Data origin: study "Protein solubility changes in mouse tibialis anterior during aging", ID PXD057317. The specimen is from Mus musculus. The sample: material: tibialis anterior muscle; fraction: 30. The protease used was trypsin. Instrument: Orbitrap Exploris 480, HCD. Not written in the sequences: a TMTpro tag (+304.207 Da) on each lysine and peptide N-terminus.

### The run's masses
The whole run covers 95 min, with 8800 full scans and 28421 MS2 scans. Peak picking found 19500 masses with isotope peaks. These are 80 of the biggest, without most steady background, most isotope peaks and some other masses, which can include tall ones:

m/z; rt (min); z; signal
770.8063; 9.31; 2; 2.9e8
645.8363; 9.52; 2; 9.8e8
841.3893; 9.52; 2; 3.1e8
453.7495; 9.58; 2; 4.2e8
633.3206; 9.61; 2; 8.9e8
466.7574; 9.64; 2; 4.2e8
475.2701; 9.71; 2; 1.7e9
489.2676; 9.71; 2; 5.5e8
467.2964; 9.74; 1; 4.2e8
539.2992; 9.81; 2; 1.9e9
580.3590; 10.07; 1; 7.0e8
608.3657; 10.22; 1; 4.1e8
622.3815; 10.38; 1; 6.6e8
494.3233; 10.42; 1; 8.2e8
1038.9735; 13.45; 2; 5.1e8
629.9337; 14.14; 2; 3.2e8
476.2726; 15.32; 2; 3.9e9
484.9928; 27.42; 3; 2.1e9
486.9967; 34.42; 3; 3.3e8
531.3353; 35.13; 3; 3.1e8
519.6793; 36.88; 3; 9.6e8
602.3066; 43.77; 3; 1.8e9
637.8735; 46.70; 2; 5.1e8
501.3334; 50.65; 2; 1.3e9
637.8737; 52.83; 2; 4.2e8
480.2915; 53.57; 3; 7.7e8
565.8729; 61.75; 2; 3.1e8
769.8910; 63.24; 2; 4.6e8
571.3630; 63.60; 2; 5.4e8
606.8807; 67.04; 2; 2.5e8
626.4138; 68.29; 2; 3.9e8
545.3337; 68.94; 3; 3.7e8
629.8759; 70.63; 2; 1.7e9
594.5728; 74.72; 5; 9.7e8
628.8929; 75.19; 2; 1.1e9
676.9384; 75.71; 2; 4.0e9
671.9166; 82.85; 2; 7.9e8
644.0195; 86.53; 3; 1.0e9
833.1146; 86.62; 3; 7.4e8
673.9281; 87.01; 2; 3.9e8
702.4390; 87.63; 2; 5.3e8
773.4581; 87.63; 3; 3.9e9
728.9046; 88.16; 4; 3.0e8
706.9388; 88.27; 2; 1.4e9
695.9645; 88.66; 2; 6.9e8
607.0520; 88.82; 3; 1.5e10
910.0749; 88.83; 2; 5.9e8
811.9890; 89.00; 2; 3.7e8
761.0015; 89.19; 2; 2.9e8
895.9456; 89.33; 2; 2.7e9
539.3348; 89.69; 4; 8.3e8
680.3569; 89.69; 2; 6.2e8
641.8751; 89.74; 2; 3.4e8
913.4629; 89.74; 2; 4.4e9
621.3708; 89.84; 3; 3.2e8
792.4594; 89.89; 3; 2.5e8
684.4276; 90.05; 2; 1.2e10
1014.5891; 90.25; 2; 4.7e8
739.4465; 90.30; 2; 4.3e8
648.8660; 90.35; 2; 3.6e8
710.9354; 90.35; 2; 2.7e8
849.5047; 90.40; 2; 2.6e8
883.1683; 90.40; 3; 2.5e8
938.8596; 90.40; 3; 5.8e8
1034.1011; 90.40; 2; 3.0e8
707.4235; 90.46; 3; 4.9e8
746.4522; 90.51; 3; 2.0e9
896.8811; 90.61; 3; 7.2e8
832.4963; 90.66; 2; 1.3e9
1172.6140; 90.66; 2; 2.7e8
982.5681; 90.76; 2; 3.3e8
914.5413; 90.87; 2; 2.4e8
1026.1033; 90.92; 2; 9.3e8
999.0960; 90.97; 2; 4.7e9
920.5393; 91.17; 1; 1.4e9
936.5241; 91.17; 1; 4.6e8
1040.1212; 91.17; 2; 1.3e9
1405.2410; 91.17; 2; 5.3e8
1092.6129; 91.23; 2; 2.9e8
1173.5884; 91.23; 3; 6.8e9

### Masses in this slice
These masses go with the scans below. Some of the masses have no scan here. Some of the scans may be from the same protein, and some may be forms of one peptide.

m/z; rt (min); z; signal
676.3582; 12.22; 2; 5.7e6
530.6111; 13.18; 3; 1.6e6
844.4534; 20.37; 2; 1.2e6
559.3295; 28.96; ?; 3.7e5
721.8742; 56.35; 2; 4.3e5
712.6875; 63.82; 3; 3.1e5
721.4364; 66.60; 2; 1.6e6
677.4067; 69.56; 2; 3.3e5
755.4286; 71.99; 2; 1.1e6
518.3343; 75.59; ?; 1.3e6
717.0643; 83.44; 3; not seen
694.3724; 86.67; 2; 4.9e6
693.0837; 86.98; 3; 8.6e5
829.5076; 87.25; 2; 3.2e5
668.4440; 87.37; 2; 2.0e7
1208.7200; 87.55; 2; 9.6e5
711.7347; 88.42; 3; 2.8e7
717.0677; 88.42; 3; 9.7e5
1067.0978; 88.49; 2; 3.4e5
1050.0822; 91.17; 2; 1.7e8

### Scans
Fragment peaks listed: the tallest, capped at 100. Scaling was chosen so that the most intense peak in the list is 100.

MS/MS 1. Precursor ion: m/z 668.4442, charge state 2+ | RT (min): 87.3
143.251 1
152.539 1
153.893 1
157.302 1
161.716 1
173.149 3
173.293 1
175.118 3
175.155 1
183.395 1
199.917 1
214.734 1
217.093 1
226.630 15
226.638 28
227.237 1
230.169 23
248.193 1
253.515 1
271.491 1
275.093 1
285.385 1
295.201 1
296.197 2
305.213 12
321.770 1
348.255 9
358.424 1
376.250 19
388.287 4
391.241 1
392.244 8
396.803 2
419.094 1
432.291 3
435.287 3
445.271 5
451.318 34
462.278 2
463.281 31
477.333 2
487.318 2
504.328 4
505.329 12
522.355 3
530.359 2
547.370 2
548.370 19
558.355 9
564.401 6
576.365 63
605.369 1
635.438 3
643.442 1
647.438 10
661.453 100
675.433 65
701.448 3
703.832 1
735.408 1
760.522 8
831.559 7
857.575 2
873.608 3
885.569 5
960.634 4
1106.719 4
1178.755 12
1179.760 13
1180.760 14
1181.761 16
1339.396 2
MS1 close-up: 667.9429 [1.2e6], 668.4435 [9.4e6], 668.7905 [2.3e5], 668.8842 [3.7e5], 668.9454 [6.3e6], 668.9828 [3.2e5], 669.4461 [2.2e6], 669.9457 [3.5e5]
Assignments: 305.213 is cleaved tag; 348.255 is a1; 376.250 is b1; 435.287 is a2; 445.271 is b2-H2O; 451.318 is y1; 463.281 is b2; 547.370 is y2-NH3; 548.370 is a3; 558.355 is b3-H2O; 564.401 is y2; 576.365 is b3; 643.442 is y3-H2O; 647.438 is a4; 661.453 is y3; 675.433 is b4; 760.522 is y4; 857.575 is a6; 873.608 is y5; 885.569 is b6; 960.634 is y6
Likeliest peptide: ASLVPLK
Est. probability: 99%
Could also be: none found
Protein: ATP synthase F(0) complex subunit f, mitochondrial (Atp5mf, P56135)

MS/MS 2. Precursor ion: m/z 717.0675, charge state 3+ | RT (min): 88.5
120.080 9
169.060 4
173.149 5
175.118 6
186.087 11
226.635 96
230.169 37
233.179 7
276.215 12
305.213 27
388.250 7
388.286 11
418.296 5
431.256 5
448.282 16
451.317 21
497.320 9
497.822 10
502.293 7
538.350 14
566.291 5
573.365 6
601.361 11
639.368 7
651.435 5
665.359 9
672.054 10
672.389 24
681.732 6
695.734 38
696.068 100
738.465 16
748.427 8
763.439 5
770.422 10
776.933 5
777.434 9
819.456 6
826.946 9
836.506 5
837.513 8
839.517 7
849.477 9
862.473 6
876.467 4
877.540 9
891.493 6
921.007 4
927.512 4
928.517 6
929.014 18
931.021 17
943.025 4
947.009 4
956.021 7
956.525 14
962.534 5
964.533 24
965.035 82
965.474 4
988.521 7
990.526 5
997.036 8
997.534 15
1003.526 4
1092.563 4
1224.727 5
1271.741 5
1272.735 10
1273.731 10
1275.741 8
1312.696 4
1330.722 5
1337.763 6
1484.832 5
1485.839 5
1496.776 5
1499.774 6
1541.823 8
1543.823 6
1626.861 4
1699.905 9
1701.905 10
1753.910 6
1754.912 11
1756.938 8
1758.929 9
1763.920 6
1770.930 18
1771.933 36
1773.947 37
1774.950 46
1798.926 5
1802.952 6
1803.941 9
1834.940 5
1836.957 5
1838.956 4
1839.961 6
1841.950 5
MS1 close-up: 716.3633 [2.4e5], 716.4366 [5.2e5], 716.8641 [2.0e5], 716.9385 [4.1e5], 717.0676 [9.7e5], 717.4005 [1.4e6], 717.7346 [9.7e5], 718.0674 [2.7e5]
Assignments: 120.080 is imm(F); 305.213 is cleaved tag; 451.317 is y1; 497.320 is y6++; 497.822 is y6++ isotope; 502.293 is b2-CH4SO; 538.350 is y2; 566.291 is b2; 601.361 is b3-CH4SO; 651.435 is y3; 665.359 is b3; 695.734 is prec-CH4SO+++; 738.465 is y4; 748.427 is b4-CH4SO; 849.477 is y12++; 862.473 is b5-CH4SO; 877.540 is y5-NH3; 1092.563 is b7-CH4SO; 1337.763 is y9; 1484.832 is y10; 1485.839 is y10 isotope
Likeliest peptide: M(ox)NVFNTEVRSLSK
Est. probability: 90%
Could also be: none found
Protein: Sarcoplasmic/endoplasmic reticulum calcium ATPase 1 (Atp2a1, Q8R429)

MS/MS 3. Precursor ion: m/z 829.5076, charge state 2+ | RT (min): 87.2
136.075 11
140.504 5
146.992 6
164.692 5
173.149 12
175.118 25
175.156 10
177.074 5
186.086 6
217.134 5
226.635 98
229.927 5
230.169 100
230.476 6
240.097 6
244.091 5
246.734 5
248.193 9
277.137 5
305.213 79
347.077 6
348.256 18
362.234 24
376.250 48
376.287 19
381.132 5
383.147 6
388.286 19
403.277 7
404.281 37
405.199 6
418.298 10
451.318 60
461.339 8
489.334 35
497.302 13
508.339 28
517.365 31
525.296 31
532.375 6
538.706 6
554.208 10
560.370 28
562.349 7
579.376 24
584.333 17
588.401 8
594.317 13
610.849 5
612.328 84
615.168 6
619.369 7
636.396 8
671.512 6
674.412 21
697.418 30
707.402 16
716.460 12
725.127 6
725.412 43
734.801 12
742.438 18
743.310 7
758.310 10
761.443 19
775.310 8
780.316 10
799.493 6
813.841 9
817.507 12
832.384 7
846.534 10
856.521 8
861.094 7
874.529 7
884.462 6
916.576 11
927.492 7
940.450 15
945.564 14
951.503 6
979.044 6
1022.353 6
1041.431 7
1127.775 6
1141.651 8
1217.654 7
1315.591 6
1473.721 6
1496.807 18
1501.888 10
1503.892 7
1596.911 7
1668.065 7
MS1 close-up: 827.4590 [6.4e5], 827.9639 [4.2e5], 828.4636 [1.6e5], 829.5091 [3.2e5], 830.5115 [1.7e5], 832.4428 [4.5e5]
Assignments: 136.075 is imm(Y); 305.213 is cleaved tag; 376.287 is a1; 404.281 is b1; 451.318 is y1; 517.365 is b2; 562.349 is y3-NH3; 579.376 is y3; 588.401 is b3; 716.460 is b4; 725.412 is y4-NH3; 742.438 is y4; 799.493 is b5-H2O; 817.507 is b5; 916.576 is b6; 1141.651 is y8
Likeliest peptide: VIAQTVYGAK
Est. probability: 99%
Could also be: none found
Protein: Monofunctional C1-tetrahydrofolate synthase, mitochondrial (Mthfd1l, Q3V3R1)

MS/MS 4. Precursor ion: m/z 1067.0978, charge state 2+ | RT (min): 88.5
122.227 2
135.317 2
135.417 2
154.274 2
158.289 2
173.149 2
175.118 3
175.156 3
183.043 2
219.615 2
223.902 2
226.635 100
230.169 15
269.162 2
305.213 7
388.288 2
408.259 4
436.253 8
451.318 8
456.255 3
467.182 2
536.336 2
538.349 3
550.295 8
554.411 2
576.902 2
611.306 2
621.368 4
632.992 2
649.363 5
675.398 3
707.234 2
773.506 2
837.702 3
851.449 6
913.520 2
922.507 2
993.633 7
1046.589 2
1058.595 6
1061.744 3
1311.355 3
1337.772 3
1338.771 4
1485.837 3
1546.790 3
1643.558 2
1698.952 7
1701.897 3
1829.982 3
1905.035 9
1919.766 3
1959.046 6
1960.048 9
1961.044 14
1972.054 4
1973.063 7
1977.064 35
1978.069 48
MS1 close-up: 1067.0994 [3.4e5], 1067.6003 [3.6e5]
Against scan 2, the neutral mass is about 16.00 Da lighter. The peaks in common include scan 2's y1, y2 and y9. Shifted by that mass: that scan's b2 to 550.295, b3 to 649.363.
Assignments: 305.213 is cleaved tag; 408.259 is a1; 436.253 is b1; 451.318 is y1; 538.349 is y2; 550.295 is b2; 621.368 is a3; 649.363 is b3; 993.633 is y6; 1337.772 is y9; 1338.771 is y9 isotope
Likeliest peptide: MNVFNTEVRSLSK
Est. probability: 90%
Could also be: none found
Protein: Sarcoplasmic/endoplasmic reticulum calcium ATPase 1 (Atp2a1, Q8R429)

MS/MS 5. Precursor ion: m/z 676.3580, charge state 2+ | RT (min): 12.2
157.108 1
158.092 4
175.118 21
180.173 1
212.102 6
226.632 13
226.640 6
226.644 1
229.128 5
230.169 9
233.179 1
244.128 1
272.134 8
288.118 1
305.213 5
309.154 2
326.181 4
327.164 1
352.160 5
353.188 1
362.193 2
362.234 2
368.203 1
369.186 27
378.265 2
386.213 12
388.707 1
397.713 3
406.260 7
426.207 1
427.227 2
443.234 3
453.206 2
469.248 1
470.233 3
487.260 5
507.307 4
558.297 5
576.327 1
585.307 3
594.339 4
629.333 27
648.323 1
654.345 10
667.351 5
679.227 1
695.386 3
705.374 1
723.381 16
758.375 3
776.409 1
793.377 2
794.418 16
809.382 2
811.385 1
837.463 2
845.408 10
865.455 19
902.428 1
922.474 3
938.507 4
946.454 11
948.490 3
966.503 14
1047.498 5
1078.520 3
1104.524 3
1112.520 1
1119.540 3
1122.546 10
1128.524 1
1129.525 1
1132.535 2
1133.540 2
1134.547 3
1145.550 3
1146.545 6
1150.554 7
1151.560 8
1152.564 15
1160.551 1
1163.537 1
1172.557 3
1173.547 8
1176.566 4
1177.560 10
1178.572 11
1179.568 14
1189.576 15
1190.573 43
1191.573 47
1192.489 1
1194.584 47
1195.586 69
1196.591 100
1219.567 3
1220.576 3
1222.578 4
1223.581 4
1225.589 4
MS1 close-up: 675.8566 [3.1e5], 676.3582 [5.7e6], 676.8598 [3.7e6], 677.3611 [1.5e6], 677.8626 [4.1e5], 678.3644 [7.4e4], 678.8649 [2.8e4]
Assignments: 157.108 is y1-H2O; 158.092 is y1-NH3; 175.118 is y1; 244.128 is internal AAT; 272.134 is y2-NH3; 288.118 is internal SEA; 305.213 is cleaved tag; 368.203 is y3-H2O; 369.186 is y3-NH3; 378.265 is a1; 386.213 is y3; 406.260 is b1; 469.248 is y4-H2O; 470.233 is y4-NH3; 487.260 is y4; 507.307 is b2; 558.297 is y5; 576.327 is b3-H2O; 594.339 is b3; 629.333 is y6; 667.351 is prec-H2O++; 695.386 is a4; 705.374 is b4-H2O; 723.381 is b4; 758.375 is y7; 776.409 is b5-H2O; 794.418 is b5; 837.463 is a6; 845.408 is y8; 865.455 is b6; 938.507 is a7; 946.454 is y9; 948.490 is b7-H2O; 966.503 is b7
Likeliest peptide: TTSEAATPNR
Est. probability: 99%
Could also be: none found
Protein: Myomesin 2 (Myom2, Q14BI5)

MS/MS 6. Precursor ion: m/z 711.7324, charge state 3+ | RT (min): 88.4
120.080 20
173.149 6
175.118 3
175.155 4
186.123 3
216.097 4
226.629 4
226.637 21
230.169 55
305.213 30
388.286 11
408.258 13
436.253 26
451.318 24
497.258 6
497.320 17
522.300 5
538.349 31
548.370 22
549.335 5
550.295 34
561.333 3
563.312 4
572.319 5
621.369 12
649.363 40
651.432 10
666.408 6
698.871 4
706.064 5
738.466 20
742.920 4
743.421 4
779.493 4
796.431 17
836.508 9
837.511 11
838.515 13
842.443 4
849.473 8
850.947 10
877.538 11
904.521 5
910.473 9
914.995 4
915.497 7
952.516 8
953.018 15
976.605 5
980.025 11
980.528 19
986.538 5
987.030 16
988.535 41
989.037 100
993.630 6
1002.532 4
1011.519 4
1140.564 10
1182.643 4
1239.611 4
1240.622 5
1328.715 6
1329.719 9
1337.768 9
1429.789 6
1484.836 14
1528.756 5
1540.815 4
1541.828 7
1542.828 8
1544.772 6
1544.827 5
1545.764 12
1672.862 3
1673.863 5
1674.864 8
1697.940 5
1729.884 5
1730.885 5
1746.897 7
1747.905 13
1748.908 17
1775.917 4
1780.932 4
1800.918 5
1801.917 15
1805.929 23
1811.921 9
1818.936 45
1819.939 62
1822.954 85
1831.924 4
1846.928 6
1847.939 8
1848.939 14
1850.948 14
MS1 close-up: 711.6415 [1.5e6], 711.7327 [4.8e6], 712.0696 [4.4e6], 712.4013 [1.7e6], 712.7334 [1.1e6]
Same neutral mass as scan 4, at another charge and at about the same time. Shared peaks include that scan's b1, b2, b3, y1, y2, y6 and y9.
Assignments: 120.080 is imm(F); 305.213 is cleaved tag; 408.258 is a1; 436.253 is b1; 451.318 is y1; 497.320 is y6++; 522.300 is a2; 538.349 is y2; 550.295 is b2; 621.369 is a3; 649.363 is b3; 651.432 is y3; 706.064 is prec-NH3+++; 738.466 is y4; 742.920 is y10++; 743.421 is y10++ isotope; 796.431 is b4; 849.473 is y12++; 877.538 is y5-NH3; 910.473 is b5; 976.605 is y6-NH3; 993.630 is y6; 1011.519 is b6; 1140.564 is b7; 1337.768 is y9; 1484.836 is y10; 1697.940 is y12
Likeliest peptide: MNVFNTEVRSLSK
Est. probability: 99%
Could also be: none found
Protein: Sarcoplasmic/endoplasmic reticulum calcium ATPase 1 (Atp2a1, Q8R429)

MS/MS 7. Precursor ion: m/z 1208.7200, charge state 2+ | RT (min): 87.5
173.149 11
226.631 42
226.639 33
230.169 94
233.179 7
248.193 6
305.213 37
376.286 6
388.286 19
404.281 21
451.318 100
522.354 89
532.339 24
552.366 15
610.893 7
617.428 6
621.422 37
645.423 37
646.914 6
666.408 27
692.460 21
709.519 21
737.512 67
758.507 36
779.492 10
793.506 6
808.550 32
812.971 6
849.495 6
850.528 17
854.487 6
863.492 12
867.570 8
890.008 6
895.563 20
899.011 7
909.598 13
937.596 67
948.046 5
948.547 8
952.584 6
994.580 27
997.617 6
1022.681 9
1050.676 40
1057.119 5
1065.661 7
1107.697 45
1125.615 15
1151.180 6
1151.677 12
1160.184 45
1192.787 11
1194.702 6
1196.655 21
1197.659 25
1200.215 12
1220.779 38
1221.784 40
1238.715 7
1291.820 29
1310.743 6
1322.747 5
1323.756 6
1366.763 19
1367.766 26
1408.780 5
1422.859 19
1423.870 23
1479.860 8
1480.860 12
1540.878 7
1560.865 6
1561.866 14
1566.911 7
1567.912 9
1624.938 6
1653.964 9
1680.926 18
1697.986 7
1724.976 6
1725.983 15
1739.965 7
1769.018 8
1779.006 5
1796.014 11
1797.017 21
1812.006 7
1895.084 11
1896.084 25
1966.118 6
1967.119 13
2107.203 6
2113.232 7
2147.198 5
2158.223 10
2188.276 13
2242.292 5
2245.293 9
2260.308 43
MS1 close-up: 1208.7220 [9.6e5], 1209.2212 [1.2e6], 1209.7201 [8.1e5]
Assignments: 305.213 is cleaved tag; 451.318 is y1; 522.354 is y2; 621.422 is y3; 692.460 is y4; 709.519 is a1; 737.512 is b1; 793.506 is y5; 808.550 is b2; 850.528 is y6; 854.487 is b12-NH3++; 909.598 is a3; 937.596 is b3; 948.046 is b14++; 948.547 is b14++ isotope; 994.580 is y8; 1022.681 is a4; 1050.676 is b4; 1107.697 is b5; 1125.615 is y9; 1192.787 is a6; 1196.655 is y10; 1197.659 is y10 isotope; 1200.215 is prec-NH3++; 1220.779 is b6; 1221.784 is b6 isotope; 1291.820 is b7; 1366.763 is y12; 1367.766 is y12 isotope; 1422.859 is b8; 1423.870 is b8 isotope; 1566.911 is b10; 1567.912 is b10 isotope; 1724.976 is b12; 1796.014 is b13; 1797.017 is b13 isotope; 1895.084 is b14; 1966.118 is b15; 1967.119 is b15 isotope
Likeliest peptide: KAEIGIAMGSGTAVAK
Est. probability: 99%
Could also be: none found
Protein: Sarcoplasmic/endoplasmic reticulum calcium ATPase 1 (Atp2a1, Q8R429) (or a close relative)

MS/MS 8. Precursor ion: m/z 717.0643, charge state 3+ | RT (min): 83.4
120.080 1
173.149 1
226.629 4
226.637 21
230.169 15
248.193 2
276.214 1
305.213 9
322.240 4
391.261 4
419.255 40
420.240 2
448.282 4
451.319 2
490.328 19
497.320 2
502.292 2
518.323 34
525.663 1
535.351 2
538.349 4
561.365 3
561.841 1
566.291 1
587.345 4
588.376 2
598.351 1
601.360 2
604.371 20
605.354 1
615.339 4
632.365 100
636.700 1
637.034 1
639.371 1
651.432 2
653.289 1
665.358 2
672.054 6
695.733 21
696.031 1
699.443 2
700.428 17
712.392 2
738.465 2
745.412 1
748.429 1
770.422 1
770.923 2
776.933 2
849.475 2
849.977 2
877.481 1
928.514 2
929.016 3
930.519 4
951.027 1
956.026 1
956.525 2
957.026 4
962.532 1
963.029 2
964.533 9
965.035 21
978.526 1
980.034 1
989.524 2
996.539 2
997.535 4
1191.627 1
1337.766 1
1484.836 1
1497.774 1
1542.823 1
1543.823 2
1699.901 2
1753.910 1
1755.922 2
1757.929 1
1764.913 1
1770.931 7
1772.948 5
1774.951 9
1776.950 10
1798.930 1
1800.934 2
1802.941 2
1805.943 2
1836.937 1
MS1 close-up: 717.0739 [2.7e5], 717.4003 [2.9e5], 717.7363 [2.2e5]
The same precursor as scan 2, but 5 min earlier. Shared peaks include scan 2's y1, y2, y3, y4, y6++, y9, y10 and y12++.
Assignments: 120.080 is imm(F); 305.213 is cleaved tag; 451.319 is y1; 497.320 is y6++; 502.292 is b2-CH4SO; 538.349 is y2; 561.841 is y7++; 566.291 is b2; 601.360 is b3-CH4SO; 651.432 is y3; 665.358 is b3; 695.733 is prec-CH4SO+++; 738.465 is y4; 748.429 is b4-CH4SO; 849.475 is y12++; 849.977 is y12++ isotope; 1191.627 is b8-CH4SO; 1337.766 is y9; 1484.836 is y10
Likeliest peptide: M(ox)NVFNTEVRSLSK
Est. probability: 90%
Could also be: none found
Protein: Sarcoplasmic/endoplasmic reticulum calcium ATPase 1 (Atp2a1, Q8R429)

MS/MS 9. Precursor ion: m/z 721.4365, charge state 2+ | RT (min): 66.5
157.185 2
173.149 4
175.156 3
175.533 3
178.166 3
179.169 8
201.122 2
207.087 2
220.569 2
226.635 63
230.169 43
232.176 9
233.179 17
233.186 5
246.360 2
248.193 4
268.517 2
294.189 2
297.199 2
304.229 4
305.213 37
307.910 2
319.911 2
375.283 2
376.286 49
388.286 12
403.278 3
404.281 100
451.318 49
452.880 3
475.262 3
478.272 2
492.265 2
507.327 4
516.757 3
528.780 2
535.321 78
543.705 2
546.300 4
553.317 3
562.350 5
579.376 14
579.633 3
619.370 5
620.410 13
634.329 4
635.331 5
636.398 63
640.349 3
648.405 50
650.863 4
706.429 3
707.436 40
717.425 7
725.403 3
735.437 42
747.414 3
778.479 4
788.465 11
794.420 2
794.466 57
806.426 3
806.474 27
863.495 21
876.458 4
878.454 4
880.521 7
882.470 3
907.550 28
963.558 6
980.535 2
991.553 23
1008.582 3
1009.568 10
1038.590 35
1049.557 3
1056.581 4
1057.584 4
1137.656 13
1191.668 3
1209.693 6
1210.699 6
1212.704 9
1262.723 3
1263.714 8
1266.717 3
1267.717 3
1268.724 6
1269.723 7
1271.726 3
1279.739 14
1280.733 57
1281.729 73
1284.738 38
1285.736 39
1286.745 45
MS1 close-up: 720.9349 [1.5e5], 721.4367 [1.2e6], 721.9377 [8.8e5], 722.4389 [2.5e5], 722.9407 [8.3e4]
Assignments: 201.122 is internal LS; 305.213 is cleaved tag; 376.286 is a1; 404.281 is b1; 451.318 is y1; 507.327 is a2; 535.321 is b2; 562.350 is y2-NH3; 579.376 is y2; 619.370 is y3-NH3; 620.410 is a3; 636.398 is y3; 648.405 is b3; 707.436 is y4; 717.425 is b4-H2O; 735.437 is b4; 778.479 is a5; 788.465 is b5-H2O; 794.466 is y5; 806.474 is b5; 863.495 is b6; 907.550 is y6; 963.558 is a7; 991.553 is b7; 1038.590 is y7
Likeliest peptide: VMLSAGQK
Est. probability: 99%
Could also be: none found
Protein: Tensin-1 (Tns1, E9Q0S6)

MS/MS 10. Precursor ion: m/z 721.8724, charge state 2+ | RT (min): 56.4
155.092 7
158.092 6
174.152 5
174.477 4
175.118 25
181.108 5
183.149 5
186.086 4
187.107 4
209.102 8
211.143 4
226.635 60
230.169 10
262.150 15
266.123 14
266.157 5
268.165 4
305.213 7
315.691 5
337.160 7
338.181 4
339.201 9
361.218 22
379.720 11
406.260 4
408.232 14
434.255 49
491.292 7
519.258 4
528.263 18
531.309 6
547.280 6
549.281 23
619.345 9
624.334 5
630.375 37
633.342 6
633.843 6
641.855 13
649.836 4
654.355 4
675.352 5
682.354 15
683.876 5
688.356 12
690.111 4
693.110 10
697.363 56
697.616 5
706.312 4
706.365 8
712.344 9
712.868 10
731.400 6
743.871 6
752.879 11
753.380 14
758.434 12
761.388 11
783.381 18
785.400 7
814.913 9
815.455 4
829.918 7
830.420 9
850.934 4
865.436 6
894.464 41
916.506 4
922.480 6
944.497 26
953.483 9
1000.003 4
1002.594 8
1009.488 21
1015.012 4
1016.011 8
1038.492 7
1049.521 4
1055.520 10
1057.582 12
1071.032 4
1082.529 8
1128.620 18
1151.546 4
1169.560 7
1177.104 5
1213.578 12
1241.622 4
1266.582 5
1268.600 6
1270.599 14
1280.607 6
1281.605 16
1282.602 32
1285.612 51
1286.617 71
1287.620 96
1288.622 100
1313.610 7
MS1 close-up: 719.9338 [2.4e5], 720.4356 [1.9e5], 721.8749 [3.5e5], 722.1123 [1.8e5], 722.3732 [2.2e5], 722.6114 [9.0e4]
Assignments: 158.092 is y1-NH3; 175.118 is y1; 305.213 is cleaved tag; 361.218 is y3; 406.260 is a1; 434.255 is b1; 547.280 is y5; 549.281 is b2; 712.344 is b3; 712.868 is prec-H2O++; 731.400 is y7; 783.381 is b4; 894.464 is y8; 953.483 is b6; 1009.488 is y9; 1082.529 is b7; 1151.546 is b8-H2O; 1169.560 is b8
Likeliest peptide: EDYALGESVR
Est. probability: 99%
Could also be: none found
Protein: E3 ubiquitin-protein ligase RNF126 (Rnf126, Q91YL2)

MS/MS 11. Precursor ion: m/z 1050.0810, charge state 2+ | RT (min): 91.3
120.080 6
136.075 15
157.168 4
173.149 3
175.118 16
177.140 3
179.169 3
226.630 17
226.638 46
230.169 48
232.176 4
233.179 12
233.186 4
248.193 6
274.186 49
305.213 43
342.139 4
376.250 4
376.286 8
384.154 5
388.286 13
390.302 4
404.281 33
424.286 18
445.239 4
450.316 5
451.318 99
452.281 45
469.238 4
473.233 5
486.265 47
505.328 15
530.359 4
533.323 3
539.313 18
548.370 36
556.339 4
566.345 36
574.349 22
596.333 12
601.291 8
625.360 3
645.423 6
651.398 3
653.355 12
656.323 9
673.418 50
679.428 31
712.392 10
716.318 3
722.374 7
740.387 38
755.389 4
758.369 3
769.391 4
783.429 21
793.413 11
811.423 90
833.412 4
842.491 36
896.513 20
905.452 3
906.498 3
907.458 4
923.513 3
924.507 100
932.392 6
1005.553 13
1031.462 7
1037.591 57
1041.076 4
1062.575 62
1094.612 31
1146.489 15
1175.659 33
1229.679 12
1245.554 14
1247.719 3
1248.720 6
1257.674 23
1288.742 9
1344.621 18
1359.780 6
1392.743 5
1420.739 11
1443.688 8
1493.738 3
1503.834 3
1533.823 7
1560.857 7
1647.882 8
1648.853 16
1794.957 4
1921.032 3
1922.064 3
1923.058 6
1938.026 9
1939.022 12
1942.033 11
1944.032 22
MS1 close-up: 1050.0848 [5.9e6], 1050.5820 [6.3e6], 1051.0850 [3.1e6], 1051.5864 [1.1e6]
Assignments: 120.080 is imm(F); 136.075 is imm(Y); 305.213 is cleaved tag; 384.154 is internal GYY; 424.286 is a1; 451.318 is y1; 452.281 is b1; 539.313 is b2; 566.345 is y2; 596.333 is b3; 625.360 is a4; 653.355 is b4; 679.428 is y3; 712.392 is a5; 722.374 is b5-H2O; 740.387 is b5; 783.429 is a6; 793.413 is b6-H2O; 811.423 is b6; 842.491 is y4; 896.513 is a7; 906.498 is b7-H2O; 924.507 is b7; 1005.553 is y5; 1037.591 is b8; 1041.076 is prec-H2O++; 1062.575 is y6; 1094.612 is b9; 1175.659 is y7; 1229.679 is a10; 1257.674 is b10; 1288.742 is y8; 1359.780 is y9; 1392.743 is a11; 1420.739 is b11; 1503.834 is y11; 1533.823 is b12; 1560.857 is y12; 1647.882 is y13; 1648.853 is b13
Likeliest peptide: FSGGSAIIGYYLDK
Est. probability: 99%
Could also be: none found
Protein: Myomesin 2 (Myom2, Q14BI5)

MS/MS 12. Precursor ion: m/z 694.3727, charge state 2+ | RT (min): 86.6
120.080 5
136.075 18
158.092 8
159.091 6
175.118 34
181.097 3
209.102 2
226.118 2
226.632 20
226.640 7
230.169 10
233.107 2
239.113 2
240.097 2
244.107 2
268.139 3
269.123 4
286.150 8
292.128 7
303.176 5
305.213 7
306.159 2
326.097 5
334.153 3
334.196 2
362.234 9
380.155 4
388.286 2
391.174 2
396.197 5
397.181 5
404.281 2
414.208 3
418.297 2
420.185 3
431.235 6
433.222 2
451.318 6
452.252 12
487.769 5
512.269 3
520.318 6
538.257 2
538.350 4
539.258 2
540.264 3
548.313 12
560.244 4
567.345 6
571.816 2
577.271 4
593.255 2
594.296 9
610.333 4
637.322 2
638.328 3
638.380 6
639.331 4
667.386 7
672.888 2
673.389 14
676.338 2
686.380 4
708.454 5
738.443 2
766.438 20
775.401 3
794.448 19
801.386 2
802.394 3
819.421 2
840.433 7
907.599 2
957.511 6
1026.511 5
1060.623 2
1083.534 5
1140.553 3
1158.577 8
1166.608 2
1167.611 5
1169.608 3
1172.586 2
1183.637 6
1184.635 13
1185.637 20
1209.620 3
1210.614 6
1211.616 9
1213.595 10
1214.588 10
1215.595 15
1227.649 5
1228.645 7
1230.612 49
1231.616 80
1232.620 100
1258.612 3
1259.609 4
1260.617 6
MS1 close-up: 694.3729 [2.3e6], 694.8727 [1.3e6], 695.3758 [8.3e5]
Assignments: 120.080 is imm(F); 136.075 is imm(Y); 158.092 is y1-NH3; 159.091 is imm(W); 175.118 is y1; 286.150 is y2-NH3; 303.176 is y2; 305.213 is cleaved tag; 362.234 is b1; 414.208 is y3-NH3; 420.185 is internal YQQ; 431.235 is y3; 433.222 is internal WFV; 520.318 is a2; 548.313 is b2; 577.271 is y4-NH3; 594.296 is y4; 667.386 is a3; 676.338 is y5-NH3; 794.448 is b4; 840.433 is y6; 957.511 is b5; 1026.511 is y7
Likeliest peptide: GWFVYQQR
Est. probability: 99%
Could also be: none found
Protein: Insulin-degrading enzyme (Ide, Q9JHR7)

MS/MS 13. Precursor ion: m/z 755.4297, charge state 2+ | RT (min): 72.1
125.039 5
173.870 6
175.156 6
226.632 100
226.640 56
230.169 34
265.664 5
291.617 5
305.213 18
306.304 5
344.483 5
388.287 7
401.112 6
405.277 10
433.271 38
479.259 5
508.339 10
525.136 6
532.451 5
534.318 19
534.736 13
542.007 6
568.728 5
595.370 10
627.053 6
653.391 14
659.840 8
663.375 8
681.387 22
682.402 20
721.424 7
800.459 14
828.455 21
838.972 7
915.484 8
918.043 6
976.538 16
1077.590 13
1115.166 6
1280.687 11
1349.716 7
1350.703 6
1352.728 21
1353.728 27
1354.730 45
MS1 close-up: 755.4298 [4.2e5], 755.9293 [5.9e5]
Assignments: 305.213 is cleaved tag; 405.277 is a1; 433.271 is b1; 508.339 is y2; 534.318 is b2; 595.370 is y3; 653.391 is a3; 663.375 is b3-H2O; 681.387 is b3; 682.402 is y4; 800.459 is a4; 828.455 is b4; 915.484 is b5; 976.538 is y6; 1077.590 is y7
Likeliest peptide: QTFFSSGK
Est. probability: 99%
Could also be: none found
Protein: Carnitine O-palmitoyltransferase 1, muscle isoform (Cpt1b, Q924X2)

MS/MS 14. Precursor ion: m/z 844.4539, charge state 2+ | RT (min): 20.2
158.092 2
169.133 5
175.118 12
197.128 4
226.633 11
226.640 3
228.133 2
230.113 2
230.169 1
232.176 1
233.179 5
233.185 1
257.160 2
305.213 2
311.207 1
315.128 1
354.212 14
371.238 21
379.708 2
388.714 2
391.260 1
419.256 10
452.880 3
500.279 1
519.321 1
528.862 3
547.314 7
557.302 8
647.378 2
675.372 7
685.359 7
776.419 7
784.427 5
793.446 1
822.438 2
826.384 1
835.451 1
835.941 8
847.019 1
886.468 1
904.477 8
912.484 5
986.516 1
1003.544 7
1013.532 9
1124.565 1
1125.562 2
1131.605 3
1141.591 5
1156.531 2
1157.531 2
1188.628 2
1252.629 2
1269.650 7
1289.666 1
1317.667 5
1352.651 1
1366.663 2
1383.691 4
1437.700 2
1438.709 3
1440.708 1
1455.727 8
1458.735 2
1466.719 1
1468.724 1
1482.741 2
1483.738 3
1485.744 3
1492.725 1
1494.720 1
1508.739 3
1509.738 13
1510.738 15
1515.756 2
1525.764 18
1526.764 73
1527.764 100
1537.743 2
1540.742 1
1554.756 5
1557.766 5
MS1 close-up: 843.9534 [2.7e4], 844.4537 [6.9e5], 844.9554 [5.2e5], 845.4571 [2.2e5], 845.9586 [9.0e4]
Assignments: 158.092 is y1-NH3; 175.118 is y1; 257.160 is y2-NH3; 305.213 is cleaved tag; 315.128 is internal QGE; 354.212 is y3-NH3; 371.238 is y3; 391.260 is a1; 419.256 is b1; 500.279 is y4; 519.321 is a2; 547.314 is b2; 557.302 is y5; 647.378 is a3; 675.372 is b3; 685.359 is y6; 776.419 is b4; 784.427 is y7; 835.451 is prec-H2O++; 835.941 is prec-NH3++; 886.468 is b5-H2O; 904.477 is b5; 912.484 is y8; 986.516 is b6-NH3; 1003.544 is b6; 1013.532 is y9; 1124.565 is y10-NH3; 1125.562 is y10-NH3 isotope; 1131.605 is b7; 1141.591 is y10; 1188.628 is b8; 1252.629 is y11-NH3; 1269.650 is y11; 1289.666 is a9; 1317.667 is b9
Likeliest peptide: NQQTQVQGEPVR
Est. probability: 99%
Could also be: none found
Protein: Isoform 3 of Titin (Ttn, A2ASS6-3)

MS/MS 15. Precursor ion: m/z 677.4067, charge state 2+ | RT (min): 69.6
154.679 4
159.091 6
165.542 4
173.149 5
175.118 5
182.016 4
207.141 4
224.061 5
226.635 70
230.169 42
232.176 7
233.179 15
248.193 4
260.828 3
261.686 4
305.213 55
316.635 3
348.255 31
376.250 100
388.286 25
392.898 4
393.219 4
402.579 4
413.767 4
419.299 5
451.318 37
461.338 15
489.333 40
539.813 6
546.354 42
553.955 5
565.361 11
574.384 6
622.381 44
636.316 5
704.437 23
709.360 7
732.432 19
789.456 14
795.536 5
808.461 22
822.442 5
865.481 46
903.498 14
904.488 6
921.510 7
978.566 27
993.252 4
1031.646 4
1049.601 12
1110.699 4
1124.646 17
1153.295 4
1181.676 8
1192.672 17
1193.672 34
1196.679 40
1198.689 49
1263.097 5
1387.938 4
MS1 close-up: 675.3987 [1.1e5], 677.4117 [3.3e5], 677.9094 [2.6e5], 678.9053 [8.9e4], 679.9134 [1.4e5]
Assignments: 159.091 is imm(W); 305.213 is cleaved tag; 348.255 is a1; 376.250 is b1; 451.318 is y1; 461.338 is a2; 489.333 is b2; 546.354 is b3; 565.361 is y2; 622.381 is y3; 704.437 is a4; 732.432 is b4; 789.456 is b5; 808.461 is y4; 865.481 is y5; 903.498 is b6; 978.566 is y6
Likeliest peptide: AIGWGNK
Est. probability: 99%
Could also be: none found
Protein: Metaxin-2 (Mtx2, O88441)

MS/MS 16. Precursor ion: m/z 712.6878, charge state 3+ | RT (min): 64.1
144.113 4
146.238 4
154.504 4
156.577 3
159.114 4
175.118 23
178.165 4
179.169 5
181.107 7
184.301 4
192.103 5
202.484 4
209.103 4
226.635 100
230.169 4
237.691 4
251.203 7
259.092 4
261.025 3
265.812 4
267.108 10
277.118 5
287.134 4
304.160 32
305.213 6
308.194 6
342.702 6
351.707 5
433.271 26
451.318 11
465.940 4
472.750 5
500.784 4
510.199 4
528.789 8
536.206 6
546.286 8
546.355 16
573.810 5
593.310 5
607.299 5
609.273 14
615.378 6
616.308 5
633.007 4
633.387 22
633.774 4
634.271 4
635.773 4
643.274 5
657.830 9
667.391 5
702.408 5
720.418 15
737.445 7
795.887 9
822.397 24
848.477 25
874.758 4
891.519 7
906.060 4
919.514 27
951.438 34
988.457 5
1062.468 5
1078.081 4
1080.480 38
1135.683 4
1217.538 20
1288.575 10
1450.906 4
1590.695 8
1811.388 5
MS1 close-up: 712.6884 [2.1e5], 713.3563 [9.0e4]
Assignments: 175.118 is y1; 181.107 is internal AH-CO; 209.103 is internal AH; 259.092 is internal EE; 267.108 is internal HE; 277.118 is internal EF; 287.134 is y2-NH3; 304.160 is y2; 305.213 is cleaved tag; 433.271 is b1; 528.789 is b7++; 546.286 is y4; 546.355 is b2; 593.310 is b8++; 609.273 is y9++; 615.378 is b3-H2O; 633.387 is b3; 657.830 is b9++; 702.408 is b4-H2O; 720.418 is b4; 795.887 is b11++; 822.397 is y6; 848.477 is b5; 891.519 is a6; 919.514 is b6; 951.438 is y7; 1062.468 is y8-H2O; 1080.480 is y8; 1217.538 is y9; 1288.575 is y10; 1590.695 is y13
Likeliest peptide: QLSSQAHEEFEIEER
Est. probability: 99%
Could also be: none found
Protein: Isoform 3 of Titin (Ttn, A2ASS6-3)

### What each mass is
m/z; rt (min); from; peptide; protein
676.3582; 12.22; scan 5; TTSEAATPNR; Myom2
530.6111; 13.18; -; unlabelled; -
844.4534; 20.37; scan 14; NQQTQVQGEPVR; Ttn
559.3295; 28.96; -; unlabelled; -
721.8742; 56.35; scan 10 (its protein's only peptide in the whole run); EDYALGESVR; Rnf126 (rests on one peptide)
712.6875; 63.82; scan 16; QLSSQAHEEFEIEER; Ttn
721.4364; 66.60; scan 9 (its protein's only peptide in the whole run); VMLSAGQK; Tns1 (rests on one peptide)
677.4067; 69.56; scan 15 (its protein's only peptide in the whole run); AIGWGNK; Mtx2 (rests on one peptide)
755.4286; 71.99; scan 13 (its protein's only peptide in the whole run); QTFFSSGK; Cpt1b (rests on one peptide)
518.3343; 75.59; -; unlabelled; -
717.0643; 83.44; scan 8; M(ox)NVFNTEVRSLSK; Atp2a1
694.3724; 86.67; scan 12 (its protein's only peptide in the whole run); GWFVYQQR; Ide (rests on one peptide)
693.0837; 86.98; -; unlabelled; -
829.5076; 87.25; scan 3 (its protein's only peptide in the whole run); VIAQTVYGAK; Mthfd1l (rests on one peptide)
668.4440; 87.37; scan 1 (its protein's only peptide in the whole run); ASLVPLK; Atp5mf (rests on one peptide)
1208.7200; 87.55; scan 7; KAEIGIAMGSGTAVAK; Atp2a1 (or a close relative)
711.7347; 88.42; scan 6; MNVFNTEVRSLSK; Atp2a1
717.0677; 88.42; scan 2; M(ox)NVFNTEVRSLSK; Atp2a1
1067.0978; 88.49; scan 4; MNVFNTEVRSLSK; Atp2a1
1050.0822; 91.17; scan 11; FSGGSAIIGYYLDK; Myom2

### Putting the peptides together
- Scans 2, 4, 6, 7 and 8: 2 peptides of Sarcoplasmic/endoplasmic reticulum calcium ATPase 1 (Atp2a1, Q8R429). These scans cover residues 452-464 and 713-728 of its 994 residues. 1 of the peptides could also come from a close relative.
- Scans 5 and 11: 2 peptides of Myomesin 2 (Myom2, Q14BI5). These scans cover residues 736-749 and 861-870 of its 1463 residues.
- Scans 14 and 16: 2 peptides of Isoform 3 of Titin (Ttn, A2ASS6-3). These scans cover residues 4228-4239 and 4484-4498 of its 5508 residues.